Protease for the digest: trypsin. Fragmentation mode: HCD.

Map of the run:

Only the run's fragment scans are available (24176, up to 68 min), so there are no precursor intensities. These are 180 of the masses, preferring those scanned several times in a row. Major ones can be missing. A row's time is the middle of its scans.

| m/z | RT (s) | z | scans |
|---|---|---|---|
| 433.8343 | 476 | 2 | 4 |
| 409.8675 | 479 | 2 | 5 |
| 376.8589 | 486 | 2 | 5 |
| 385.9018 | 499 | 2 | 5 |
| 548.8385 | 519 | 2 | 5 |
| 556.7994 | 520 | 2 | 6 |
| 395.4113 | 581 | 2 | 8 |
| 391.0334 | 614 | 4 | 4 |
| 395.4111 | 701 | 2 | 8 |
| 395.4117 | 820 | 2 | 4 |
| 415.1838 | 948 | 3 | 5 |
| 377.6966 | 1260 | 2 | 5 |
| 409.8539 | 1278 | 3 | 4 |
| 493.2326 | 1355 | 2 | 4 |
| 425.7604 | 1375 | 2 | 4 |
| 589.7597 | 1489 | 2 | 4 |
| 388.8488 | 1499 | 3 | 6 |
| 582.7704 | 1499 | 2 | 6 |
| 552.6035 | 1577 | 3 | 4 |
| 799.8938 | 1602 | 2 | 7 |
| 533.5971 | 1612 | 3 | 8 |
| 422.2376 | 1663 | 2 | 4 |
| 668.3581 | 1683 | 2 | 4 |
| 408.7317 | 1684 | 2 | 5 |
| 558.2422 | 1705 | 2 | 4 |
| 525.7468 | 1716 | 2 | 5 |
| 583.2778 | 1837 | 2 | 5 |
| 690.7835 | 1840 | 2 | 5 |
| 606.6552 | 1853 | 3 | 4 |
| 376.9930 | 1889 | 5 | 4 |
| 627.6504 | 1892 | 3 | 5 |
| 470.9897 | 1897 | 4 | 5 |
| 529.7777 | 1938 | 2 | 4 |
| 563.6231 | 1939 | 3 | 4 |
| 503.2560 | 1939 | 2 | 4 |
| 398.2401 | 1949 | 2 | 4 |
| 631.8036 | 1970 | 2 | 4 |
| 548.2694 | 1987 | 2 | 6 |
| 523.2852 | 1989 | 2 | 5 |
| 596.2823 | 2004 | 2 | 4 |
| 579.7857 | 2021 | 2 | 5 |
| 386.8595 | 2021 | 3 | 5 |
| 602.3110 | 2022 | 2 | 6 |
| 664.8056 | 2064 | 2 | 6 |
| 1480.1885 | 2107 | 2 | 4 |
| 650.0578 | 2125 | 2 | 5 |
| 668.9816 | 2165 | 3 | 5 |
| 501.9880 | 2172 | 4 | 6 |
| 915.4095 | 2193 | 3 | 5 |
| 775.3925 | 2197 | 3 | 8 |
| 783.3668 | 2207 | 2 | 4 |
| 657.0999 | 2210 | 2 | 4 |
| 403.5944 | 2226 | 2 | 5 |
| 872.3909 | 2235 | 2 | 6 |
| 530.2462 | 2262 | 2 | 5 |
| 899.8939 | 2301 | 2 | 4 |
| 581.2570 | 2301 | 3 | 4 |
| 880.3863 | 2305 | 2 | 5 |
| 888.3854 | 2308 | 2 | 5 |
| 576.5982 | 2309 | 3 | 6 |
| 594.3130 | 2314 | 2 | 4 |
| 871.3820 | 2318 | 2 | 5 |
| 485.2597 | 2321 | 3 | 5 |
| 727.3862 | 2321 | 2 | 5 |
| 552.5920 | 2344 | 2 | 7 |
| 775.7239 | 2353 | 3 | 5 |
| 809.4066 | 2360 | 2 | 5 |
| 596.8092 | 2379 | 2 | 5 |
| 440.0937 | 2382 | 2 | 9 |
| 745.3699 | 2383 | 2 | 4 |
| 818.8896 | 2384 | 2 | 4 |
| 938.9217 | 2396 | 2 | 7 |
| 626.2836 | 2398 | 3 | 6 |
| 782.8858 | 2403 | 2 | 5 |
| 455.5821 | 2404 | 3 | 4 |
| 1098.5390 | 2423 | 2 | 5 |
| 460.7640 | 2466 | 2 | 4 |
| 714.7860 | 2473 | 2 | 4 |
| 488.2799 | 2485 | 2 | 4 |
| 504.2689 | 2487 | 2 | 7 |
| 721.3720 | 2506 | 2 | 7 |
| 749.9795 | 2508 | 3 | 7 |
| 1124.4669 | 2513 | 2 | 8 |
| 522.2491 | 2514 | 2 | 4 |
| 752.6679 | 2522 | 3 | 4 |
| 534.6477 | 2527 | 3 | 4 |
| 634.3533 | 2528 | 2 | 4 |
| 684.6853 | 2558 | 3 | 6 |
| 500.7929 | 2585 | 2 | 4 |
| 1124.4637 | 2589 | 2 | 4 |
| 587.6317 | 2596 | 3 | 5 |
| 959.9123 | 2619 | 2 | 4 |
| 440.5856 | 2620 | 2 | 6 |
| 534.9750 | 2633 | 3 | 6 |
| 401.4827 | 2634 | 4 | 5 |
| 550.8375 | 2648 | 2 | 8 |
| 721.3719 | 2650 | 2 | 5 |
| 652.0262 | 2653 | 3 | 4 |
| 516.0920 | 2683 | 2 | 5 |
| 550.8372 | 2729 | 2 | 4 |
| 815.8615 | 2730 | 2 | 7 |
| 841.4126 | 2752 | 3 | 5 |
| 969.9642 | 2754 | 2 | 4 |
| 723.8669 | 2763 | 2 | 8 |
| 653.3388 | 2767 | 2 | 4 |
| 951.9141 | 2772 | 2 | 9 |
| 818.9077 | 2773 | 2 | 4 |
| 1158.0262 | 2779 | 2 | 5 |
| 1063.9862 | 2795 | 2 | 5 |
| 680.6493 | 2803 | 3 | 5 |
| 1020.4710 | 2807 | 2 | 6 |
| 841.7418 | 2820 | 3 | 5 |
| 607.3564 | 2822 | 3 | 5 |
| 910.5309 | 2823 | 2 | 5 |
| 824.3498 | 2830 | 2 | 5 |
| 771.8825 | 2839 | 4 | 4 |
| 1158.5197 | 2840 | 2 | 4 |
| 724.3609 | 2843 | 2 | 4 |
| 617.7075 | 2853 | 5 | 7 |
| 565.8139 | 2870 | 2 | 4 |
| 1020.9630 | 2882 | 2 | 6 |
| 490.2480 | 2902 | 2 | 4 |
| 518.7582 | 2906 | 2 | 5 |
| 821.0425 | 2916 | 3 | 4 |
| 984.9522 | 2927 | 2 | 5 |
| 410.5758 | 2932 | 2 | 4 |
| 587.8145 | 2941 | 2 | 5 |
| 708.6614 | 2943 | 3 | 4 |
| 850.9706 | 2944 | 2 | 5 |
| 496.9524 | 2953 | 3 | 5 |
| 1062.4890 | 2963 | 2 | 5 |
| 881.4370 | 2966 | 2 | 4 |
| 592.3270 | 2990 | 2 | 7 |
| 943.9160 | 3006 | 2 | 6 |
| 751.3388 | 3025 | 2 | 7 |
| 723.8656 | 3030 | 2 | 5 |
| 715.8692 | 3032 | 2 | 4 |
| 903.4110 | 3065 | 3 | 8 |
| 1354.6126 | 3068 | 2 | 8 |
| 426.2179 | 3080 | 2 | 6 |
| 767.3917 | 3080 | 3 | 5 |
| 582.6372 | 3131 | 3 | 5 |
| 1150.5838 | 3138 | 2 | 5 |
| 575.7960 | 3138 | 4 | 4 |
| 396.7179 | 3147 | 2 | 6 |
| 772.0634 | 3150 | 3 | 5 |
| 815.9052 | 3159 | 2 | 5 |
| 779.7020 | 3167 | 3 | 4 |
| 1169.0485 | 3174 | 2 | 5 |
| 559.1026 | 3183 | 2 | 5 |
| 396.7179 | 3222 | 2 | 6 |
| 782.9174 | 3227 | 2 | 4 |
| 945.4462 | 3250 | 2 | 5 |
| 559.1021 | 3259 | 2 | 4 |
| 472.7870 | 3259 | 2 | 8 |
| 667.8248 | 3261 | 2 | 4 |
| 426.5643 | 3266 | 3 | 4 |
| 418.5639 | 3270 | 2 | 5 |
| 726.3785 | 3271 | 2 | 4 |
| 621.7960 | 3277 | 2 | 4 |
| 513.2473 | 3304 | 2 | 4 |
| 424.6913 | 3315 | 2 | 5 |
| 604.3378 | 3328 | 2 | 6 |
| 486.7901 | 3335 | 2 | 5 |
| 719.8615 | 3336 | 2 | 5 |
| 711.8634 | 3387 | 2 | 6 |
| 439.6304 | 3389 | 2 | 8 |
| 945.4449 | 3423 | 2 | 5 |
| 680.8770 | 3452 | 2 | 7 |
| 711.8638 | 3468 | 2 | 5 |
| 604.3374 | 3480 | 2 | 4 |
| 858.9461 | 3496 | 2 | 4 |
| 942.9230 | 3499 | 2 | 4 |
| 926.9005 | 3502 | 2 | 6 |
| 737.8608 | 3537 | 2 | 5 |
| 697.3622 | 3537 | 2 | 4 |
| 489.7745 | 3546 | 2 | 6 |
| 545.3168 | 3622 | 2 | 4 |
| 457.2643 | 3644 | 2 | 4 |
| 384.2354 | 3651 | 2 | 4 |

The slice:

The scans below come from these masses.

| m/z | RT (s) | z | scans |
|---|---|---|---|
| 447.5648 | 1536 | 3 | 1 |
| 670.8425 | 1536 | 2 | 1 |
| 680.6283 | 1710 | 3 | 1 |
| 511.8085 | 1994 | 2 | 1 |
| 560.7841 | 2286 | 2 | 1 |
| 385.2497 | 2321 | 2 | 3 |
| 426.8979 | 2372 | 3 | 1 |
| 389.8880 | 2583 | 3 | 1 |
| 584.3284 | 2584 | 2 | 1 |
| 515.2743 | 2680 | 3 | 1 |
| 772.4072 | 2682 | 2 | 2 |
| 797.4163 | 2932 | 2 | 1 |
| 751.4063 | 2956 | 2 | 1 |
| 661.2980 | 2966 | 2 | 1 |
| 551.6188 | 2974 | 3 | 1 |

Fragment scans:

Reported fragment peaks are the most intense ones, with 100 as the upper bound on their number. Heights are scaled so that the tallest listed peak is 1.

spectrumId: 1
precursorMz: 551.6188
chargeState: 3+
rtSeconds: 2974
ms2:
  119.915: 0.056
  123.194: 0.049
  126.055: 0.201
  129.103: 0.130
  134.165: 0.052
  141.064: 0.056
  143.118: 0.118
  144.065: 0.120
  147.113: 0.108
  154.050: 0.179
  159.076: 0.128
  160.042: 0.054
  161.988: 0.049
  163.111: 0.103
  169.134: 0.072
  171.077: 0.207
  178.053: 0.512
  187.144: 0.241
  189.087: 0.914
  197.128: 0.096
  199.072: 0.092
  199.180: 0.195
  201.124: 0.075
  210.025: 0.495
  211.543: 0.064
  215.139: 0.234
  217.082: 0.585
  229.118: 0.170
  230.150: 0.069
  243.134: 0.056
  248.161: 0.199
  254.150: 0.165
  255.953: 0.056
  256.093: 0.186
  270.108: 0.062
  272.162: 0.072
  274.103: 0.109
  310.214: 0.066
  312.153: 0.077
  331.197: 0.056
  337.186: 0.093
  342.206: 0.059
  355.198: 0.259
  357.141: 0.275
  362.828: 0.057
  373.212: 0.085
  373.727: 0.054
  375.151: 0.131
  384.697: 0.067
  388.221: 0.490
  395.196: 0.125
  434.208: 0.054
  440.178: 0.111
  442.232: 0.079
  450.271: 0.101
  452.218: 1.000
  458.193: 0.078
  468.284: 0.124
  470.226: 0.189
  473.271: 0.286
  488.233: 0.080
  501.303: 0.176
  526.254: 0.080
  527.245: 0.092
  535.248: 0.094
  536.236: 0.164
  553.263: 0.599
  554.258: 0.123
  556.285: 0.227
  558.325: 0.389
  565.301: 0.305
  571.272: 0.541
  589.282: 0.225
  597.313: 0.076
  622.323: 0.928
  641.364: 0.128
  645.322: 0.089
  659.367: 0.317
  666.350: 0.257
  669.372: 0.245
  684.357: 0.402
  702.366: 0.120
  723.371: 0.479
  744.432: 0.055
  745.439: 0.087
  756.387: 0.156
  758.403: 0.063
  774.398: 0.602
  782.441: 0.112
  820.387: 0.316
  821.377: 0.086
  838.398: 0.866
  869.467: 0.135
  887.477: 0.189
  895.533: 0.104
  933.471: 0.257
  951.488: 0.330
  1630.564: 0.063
ID: SEGTLTIIDTGIGM(ox)TK, 0.99
Fragment ions: 129.103 [y1-H2O], 141.064 [int GT-H2O], 147.113 [y1], 159.076 [int GT], 187.144 [int TL-CO], 189.087 [a2], 197.128 [int TL-H2O], 199.072 [b2-H2O], 201.124 [int ID-CO], 215.139 [int TL], 217.082 [b2], 229.118 [int ID], 230.150 [y2-H2O], 248.161 [y2], 254.150 [int GTL-H2O], 256.093 [b3-H2O], 272.162 [int GTL], 274.103 [b3], 331.197 [y3-CH4SO], 357.141 [b4-H2O], 375.151 [b4], 388.221 [y4-CH4SO], 395.196 [y3], 434.208 [y4-H2O], 452.218 [y4], 470.226 [b5-H2O], 488.233 [b5], 501.303 [y5-CH4SO], 558.325 [y6-CH4SO], 565.301 [y5], 571.272 [b6-H2O], 589.282 [b6], 622.323 [y6], 659.367 [y7-CH4SO], 684.357 [b7-H2O], 702.366 [b7], 723.371 [y7], 774.398 [y15-H2O^2], 820.387 [y8-H2O], 821.377 [y8-NH3], 838.398 [y8], 887.477 [y9-CH4SO], 933.471 [y9-H2O], 951.488 [y9]
Probable co-eluting peptide: RGDINILLLGDPGTAK (3+, m/z 551.65): 473.271 [y5], 556.285 [b5], 645.322 [y7], 669.372 [b6], 758.403 [y8], 895.533 [b8]

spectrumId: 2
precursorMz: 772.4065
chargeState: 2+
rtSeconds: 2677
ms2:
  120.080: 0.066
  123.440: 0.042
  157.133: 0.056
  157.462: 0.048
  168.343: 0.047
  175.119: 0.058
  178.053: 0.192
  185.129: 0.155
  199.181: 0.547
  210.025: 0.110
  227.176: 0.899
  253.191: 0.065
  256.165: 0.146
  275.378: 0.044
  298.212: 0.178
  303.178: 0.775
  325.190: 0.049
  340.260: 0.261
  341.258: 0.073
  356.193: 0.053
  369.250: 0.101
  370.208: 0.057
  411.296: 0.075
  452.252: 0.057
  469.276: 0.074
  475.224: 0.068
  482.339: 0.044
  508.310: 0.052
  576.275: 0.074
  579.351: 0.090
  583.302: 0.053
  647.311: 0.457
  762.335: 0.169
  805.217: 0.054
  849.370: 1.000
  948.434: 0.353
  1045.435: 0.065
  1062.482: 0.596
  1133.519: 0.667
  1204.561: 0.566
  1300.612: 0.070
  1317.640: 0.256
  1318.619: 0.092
ID: LLLAANVSDATGDQR, 0.99
Fragment ions: 157.133 [int LA-CO], 175.119 [y1], 185.129 [int LA], 199.181 [a2], 227.176 [b2], 256.165 [int LAA], 298.212 [int LLA], 303.178 [y2], 340.260 [b3], 356.193 [int AANV], 369.250 [int LLAA], 370.208 [int LAAN], 411.296 [b4], 475.224 [y4], 482.339 [b5], 576.275 [y5], 579.351 [b6-NH3], 647.311 [y6], 762.335 [y7], 849.370 [y8], 948.434 [y9], 1062.482 [y10], 1133.519 [y11], 1204.561 [y12], 1300.612 [y13-NH3], 1317.640 [y13]

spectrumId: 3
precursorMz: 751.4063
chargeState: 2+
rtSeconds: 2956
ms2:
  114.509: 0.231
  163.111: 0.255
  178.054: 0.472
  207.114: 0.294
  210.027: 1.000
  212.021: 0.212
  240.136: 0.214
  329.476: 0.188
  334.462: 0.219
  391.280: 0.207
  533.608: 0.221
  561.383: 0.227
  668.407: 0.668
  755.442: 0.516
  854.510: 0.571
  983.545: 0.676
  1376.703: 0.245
ID: SFGNLEVSPPVTVR, 0.90
Fragment ions: 207.114 [a2], 668.407 [y6], 755.442 [y7], 854.510 [y8], 983.545 [y9]

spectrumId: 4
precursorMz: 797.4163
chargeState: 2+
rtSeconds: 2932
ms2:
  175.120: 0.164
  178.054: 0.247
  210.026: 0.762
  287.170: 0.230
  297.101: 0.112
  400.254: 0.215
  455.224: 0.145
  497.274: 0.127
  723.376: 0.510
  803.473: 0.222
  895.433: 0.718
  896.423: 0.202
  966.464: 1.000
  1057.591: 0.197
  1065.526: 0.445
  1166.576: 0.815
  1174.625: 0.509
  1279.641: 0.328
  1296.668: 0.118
ID: GSGLLTVAGDGSYQLR, 0.90
Fragment ions: 175.120 [y1], 723.376 [y6], 895.433 [y8], 966.464 [y9], 1065.526 [y10], 1166.576 [y11], 1279.641 [y12]

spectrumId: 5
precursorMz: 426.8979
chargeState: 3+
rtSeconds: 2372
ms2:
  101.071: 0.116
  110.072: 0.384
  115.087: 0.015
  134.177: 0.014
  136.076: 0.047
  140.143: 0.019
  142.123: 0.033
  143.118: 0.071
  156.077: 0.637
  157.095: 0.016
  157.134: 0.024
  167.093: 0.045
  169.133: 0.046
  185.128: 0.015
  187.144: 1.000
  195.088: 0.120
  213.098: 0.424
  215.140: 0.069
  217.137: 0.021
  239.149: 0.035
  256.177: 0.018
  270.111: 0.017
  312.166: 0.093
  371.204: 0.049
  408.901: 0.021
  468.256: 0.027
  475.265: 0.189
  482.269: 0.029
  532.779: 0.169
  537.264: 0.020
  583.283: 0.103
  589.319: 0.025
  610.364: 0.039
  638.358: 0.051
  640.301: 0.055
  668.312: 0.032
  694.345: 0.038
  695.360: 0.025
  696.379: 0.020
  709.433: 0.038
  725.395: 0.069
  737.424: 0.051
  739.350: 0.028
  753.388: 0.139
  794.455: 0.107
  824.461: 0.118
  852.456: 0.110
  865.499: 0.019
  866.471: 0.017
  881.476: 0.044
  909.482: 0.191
ID: TLDVRPDGIVGH, 0.99
Fragment ions: 110.072 [H immonium], 156.077 [y1], 187.144 [a2], 195.088 [y2-H2O], 213.098 [y2], 215.140 [b2], 256.177 [int VR], 270.111 [int PDG], 312.166 [y3], 371.204 [int DVR], 468.256 [int DVRP], 475.265 [y9^2], 482.269 [y5], 532.779 [y10^2], 589.319 [y11^2], 694.345 [y7]

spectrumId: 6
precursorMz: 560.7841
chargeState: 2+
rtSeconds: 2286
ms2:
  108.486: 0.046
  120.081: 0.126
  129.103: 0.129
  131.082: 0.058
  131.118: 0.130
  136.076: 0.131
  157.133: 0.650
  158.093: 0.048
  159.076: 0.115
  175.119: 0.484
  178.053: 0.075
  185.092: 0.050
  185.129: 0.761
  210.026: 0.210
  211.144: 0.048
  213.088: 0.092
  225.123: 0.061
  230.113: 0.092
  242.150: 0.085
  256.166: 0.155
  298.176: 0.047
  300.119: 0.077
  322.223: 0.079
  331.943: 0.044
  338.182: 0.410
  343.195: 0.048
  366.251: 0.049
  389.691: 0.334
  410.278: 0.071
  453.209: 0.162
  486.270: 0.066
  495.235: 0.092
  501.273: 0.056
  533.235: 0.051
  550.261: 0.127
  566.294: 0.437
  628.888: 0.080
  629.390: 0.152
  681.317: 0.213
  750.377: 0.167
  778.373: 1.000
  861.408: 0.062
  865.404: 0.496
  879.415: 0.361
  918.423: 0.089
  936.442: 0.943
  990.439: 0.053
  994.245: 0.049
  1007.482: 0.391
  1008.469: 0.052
ID: LAASPDIYDR, 0.99
Fragment ions: 131.082 [int AS-CO], 136.076 [Y immonium], 157.133 [a2], 158.093 [y1-NH3], 159.076 [int AS], 175.119 [y1], 185.092 [int SP], 185.129 [b2], 213.088 [int PD], 230.113 [int AAS], 256.166 [b3], 300.119 [int SPD], 343.195 [b4], 389.691 [y6^2], 453.209 [y3], 495.235 [y9-H2O^2], 566.294 [y4], 681.317 [y5], 778.373 [y6], 865.404 [y7], 918.423 [y8-H2O], 936.442 [y8], 1007.482 [y9]

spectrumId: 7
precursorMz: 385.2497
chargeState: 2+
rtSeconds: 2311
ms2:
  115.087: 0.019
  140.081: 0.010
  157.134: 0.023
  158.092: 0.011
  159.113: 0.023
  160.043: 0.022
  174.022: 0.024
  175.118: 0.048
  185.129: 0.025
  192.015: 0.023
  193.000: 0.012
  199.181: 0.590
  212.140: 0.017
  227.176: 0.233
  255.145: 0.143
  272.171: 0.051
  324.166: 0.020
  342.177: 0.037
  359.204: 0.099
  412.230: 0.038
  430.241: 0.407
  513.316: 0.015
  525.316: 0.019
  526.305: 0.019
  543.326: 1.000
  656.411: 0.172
ID: LLLASPR, 0.85; alternatively LLIASPR, 0.15
These differ only by I and L, which have the same mass.
Fragment ions (top candidate): 157.134 [int LA-CO], 158.092 [y1-NH3], 175.118 [y1], 185.129 [int LA], 199.181 [a2], 227.176 [b2], 255.145 [y2-NH3], 272.171 [y2], 342.177 [y3-NH3], 359.204 [y3], 412.230 [y4-H2O], 430.241 [y4], 525.316 [y5-H2O], 543.326 [y5], 656.411 [y6]

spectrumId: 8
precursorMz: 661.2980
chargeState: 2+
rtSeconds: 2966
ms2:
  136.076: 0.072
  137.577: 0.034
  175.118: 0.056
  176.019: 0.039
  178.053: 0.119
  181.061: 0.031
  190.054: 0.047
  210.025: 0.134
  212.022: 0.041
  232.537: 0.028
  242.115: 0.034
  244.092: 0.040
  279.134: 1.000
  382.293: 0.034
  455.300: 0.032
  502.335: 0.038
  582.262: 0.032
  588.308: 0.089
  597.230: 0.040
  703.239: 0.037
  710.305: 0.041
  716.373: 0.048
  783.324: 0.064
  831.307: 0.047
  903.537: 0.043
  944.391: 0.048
ID: SEGGEDQQLVPY, 0.65
Fragment ions: 136.076 [Y immonium], 244.092 [int DQ], 279.134 [y2], 703.239 [b7], 831.307 [b8], 944.391 [b9]

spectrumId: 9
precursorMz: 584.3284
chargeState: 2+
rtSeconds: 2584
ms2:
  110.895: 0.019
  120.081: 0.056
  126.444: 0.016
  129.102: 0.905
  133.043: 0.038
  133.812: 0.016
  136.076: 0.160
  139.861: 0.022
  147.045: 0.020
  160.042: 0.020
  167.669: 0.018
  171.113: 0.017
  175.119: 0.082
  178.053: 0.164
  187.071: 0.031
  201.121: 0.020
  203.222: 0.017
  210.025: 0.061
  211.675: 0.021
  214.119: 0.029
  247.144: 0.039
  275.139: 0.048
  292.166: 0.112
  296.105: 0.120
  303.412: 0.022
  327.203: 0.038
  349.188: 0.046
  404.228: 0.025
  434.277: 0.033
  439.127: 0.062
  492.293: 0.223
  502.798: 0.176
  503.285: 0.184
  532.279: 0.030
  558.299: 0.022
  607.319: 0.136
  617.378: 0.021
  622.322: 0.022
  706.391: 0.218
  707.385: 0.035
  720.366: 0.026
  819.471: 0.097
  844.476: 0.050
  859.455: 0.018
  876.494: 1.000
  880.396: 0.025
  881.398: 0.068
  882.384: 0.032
ID: YKGIVDAFVR, 0.99
Fragment ions: 120.081 [F immonium], 136.076 [Y immonium], 171.113 [int GI], 175.119 [y1], 187.071 [int DA], 247.144 [int FV], 275.139 [b2-NH3], 292.166 [b2], 349.188 [b3], 404.228 [y3-NH3], 492.293 [y4], 502.798 [y9^2], 607.319 [y5], 706.391 [y6], 819.471 [y7], 876.494 [y8]

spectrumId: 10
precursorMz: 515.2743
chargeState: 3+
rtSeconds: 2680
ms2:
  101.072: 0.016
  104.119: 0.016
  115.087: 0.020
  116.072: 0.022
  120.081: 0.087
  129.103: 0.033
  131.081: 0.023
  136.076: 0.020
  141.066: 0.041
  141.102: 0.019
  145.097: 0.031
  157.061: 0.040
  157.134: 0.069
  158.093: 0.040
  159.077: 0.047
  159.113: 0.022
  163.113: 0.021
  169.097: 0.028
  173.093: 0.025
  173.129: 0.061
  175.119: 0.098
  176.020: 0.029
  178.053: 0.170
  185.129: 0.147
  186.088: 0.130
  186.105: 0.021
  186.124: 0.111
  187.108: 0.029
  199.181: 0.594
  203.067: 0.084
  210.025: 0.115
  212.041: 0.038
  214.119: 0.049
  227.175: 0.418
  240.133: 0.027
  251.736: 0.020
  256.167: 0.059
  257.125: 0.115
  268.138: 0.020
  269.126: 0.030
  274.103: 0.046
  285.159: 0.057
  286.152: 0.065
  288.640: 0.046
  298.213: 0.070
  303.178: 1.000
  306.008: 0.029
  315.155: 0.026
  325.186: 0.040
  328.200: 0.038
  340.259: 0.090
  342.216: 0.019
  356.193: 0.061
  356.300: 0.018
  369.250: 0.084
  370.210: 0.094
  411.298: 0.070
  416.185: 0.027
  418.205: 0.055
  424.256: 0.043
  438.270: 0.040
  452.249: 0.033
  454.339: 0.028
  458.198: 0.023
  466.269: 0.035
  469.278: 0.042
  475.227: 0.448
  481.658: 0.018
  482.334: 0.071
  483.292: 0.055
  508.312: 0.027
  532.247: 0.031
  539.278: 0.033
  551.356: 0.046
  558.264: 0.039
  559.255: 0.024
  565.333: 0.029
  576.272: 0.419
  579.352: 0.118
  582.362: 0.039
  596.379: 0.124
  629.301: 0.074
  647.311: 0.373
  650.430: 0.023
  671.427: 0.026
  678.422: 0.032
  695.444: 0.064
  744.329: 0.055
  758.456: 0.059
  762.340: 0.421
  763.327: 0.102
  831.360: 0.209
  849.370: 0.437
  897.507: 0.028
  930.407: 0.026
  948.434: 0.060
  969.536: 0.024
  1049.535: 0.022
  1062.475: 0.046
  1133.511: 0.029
The same neutral mass as scan 2, at another charge and at about the same time. Recurring here: scan 2's y4, y5, y6, y7, y8, y9, y10 and y11.
ID: LLLAANVSDATGDQR, 0.99
Fragment ions: 101.072 [Q immonium], 131.081 [int TG-CO], 141.066 [int TG-H2O], 145.097 [int AT-CO], 157.134 [int LA-CO], 158.093 [y1-NH3], 159.077 [int TG], 159.113 [int VS-CO], 169.097 [int VS-H2O], 173.093 [int AT], 175.119 [y1], 185.129 [int LA], 186.088 [int AN], 186.124 [int NV-CO], 187.108 [int VS], 199.181 [a2], 203.067 [int SD], 214.119 [int NV], 227.175 [b2], 256.167 [int LAA], 257.125 [int AAN], 274.103 [int SDA], 286.152 [y2-NH3], 288.640 [y5^2], 298.213 [int LLA], 303.178 [y2], 315.155 [y6-H2O^2], 340.259 [b3], 356.193 [int AANV], 369.250 [int LLAA], 370.210 [int LAAN], 411.298 [b4], 416.185 [y8-H2O^2], 418.205 [y3], 454.339 [a5], 458.198 [y4-NH3], 475.227 [y4], 482.334 [b5], 558.264 [y5-H2O], 576.272 [y5], 579.352 [b6-NH3], 596.379 [b6], 629.301 [y6-H2O], 647.311 [y6], 678.422 [b7-NH3], 695.444 [b7], 744.329 [y7-H2O], 762.340 [y7], 831.360 [y8-H2O], 849.370 [y8], 897.507 [b9], 948.434 [y9], 1062.475 [y10], 1133.511 [y11]

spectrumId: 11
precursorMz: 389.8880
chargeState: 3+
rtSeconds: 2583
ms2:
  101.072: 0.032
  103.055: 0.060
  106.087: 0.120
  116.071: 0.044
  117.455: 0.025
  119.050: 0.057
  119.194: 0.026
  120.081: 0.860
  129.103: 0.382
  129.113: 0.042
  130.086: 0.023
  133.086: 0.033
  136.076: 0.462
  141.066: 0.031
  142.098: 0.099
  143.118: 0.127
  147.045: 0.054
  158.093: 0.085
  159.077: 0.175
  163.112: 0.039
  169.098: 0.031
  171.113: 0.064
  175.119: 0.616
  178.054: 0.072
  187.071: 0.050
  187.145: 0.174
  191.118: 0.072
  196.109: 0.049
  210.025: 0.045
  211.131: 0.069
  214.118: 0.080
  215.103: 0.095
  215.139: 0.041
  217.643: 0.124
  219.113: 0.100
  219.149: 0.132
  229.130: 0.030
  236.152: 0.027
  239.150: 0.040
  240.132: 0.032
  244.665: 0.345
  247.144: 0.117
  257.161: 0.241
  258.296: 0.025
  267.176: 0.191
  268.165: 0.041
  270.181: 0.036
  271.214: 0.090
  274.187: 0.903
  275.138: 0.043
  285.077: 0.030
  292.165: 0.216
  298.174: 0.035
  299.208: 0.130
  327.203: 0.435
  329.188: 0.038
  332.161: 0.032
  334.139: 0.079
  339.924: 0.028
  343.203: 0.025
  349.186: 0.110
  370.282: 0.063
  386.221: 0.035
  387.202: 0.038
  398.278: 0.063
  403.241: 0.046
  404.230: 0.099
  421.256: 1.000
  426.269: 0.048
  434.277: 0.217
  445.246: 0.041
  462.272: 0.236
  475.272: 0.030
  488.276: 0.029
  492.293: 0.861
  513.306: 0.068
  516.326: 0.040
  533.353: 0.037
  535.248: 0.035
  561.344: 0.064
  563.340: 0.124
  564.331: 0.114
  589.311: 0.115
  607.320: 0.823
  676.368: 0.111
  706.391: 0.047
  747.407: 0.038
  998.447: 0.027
The same neutral mass as scan 9, in a different charge state and at about the same time. Shared peaks include scan 9's b2, b3, y1, y4, y5 and y6.
ID: YKGIVDAFVR, 0.95
Fragment ions: 120.081 [F immonium], 129.113 [R immonium], 136.076 [Y immonium], 143.118 [int GI-CO], 158.093 [y1-NH3], 159.077 [int DA-CO], 171.113 [int GI], 175.119 [y1], 187.071 [int DA], 191.118 [int AF-CO], 211.131 [y3^2], 215.103 [int VD], 219.113 [int AF], 219.149 [int FV-CO], 247.144 [int FV], 257.161 [y2-NH3], 270.181 [int GIV], 274.187 [y2], 275.138 [b2-NH3], 292.165 [b2], 299.208 [int KGI], 332.161 [b3-NH3], 334.139 [int DAF], 349.186 [b3], 398.278 [int KGIV], 404.230 [y3-NH3], 421.256 [y3], 434.277 [a4], 445.246 [b4-NH3], 462.272 [b4], 492.293 [y4], 561.344 [b5], 589.311 [y5-H2O], 607.320 [y5], 676.368 [b6], 706.391 [y6], 747.407 [b7]

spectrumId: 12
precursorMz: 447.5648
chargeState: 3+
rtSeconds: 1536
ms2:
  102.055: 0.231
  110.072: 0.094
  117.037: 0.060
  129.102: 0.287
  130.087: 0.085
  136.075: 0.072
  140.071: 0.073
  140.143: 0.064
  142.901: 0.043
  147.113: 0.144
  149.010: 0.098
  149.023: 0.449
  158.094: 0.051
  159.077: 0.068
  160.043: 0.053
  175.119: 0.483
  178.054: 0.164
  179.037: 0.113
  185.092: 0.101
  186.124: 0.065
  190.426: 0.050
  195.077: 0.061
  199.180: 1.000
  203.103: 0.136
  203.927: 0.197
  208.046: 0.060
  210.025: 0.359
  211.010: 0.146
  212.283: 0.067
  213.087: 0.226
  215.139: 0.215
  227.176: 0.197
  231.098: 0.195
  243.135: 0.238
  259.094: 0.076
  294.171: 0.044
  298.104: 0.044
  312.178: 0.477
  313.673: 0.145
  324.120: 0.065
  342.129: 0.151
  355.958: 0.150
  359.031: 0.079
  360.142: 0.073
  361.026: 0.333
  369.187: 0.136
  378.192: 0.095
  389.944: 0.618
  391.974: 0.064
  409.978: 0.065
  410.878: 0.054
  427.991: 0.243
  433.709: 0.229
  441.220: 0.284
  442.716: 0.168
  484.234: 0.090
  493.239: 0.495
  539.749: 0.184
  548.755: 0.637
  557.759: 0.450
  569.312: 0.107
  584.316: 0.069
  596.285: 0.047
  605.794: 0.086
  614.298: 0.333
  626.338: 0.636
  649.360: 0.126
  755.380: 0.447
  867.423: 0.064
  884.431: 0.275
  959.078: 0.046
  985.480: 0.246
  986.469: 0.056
ID: LLETEEGKEHR, 0.99
Fragment ions: 102.055 [E immonium], 110.072 [H immonium], 158.094 [y1-NH3], 175.119 [y1], 186.124 [int GK], 199.180 [a2], 203.103 [int ET-CO], 213.087 [int ET-H2O], 215.139 [int LE-CO], 227.176 [b2], 231.098 [int ET], 243.135 [int LE], 259.094 [int EE], 312.178 [y2], 313.673 [y5^2], 342.129 [int ETE-H2O], 360.142 [int ETE], 369.187 [y6-H2O^2], 378.192 [y6^2], 433.709 [y7-H2O^2], 441.220 [y3], 442.716 [y7^2], 484.234 [y8-H2O^2], 493.239 [y8^2], 548.755 [y9-H2O^2], 557.759 [y9^2], 569.312 [y4], 605.794 [y10-NH3^2], 614.298 [y10^2], 626.338 [y5], 755.380 [y6], 884.431 [y7], 985.480 [y8]

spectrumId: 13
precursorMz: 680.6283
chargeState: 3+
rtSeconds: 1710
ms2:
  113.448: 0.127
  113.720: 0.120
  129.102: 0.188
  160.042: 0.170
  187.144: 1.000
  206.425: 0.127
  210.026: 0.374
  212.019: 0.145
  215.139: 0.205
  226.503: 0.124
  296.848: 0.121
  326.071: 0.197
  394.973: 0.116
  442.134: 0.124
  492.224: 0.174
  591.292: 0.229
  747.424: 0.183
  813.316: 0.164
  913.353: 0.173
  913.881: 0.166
ID: TLAEADSC(cam)DNKEDVGC(cam)QK, 0.60
Fragment ions: 129.102 [y1-H2O], 187.144 [a2], 215.139 [b2], 492.224 [y4], 591.292 [y5]

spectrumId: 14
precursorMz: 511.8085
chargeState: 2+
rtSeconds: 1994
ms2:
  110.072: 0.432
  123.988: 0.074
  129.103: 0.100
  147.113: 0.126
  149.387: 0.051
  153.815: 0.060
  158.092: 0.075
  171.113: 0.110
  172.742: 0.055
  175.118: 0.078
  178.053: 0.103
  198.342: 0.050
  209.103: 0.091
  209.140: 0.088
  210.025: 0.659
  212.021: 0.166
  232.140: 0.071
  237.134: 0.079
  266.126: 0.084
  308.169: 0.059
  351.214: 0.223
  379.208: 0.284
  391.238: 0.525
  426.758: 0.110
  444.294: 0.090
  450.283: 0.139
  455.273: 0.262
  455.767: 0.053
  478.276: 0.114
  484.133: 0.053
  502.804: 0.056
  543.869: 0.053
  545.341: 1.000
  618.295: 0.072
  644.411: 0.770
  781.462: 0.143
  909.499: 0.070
ID: LGAHVTVIGR, 0.99
Fragment ions: 110.072 [H immonium], 158.092 [y1-NH3], 171.113 [b2], 175.118 [y1], 209.103 [int AH], 209.140 [int HV-CO], 232.140 [y2], 237.134 [int HV], 266.126 [int GAH], 308.169 [int AHV], 351.214 [a4], 379.208 [b4], 391.238 [y7^2], 426.758 [y8^2], 444.294 [y4], 450.283 [a5], 455.273 [y9^2], 478.276 [b5], 502.804 [precursor-H2O^2], 545.341 [y5], 644.411 [y6], 781.462 [y7]

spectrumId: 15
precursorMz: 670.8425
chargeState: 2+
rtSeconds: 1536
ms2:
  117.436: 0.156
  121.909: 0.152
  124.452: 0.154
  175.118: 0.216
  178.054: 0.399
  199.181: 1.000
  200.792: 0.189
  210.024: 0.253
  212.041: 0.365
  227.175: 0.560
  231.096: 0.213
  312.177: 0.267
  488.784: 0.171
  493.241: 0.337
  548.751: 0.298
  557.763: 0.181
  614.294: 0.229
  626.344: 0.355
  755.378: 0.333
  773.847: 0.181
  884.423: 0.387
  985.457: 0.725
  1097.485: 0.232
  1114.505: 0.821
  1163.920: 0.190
The same neutral mass as scan 12, in a different charge state and at about the same time. Shared peaks include scan 12's y2, y5, y6, y7, y8, y8^2, y9^2 and y10^2.
ID: LLETEEGKEHR, 0.99
Fragment ions: 175.118 [y1], 199.181 [a2], 227.175 [b2], 231.096 [int ET], 312.177 [y2], 493.241 [y8^2], 548.751 [y9-H2O^2], 557.763 [y9^2], 614.294 [y10^2], 626.344 [y5], 755.378 [y6], 884.423 [y7], 985.457 [y8], 1097.485 [y9-NH3], 1114.505 [y9]

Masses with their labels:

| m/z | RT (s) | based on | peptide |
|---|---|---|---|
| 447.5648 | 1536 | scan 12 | LLETEEGKEHR |
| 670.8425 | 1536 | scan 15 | LLETEEGKEHR |
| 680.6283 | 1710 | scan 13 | TLAEADSC(cam)DNKEDVGC(cam)QK (uncertain) |
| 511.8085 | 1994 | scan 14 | LGAHVTVIGR |
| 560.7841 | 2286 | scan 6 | LAASPDIYDR |
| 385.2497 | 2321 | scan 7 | LLLASPR |
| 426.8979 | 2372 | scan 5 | TLDVRPDGIVGH |
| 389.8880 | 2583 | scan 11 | YKGIVDAFVR |
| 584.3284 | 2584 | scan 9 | YKGIVDAFVR |
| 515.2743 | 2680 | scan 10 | LLLAANVSDATGDQR |
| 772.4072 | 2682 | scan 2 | LLLAANVSDATGDQR |
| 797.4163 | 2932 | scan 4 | GSGLLTVAGDGSYQLR |
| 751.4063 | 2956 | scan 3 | SFGNLEVSPPVTVR |
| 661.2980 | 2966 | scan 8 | SEGGEDQQLVPY (uncertain) |
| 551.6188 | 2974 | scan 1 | SEGTLTIIDTGIGM(ox)TK |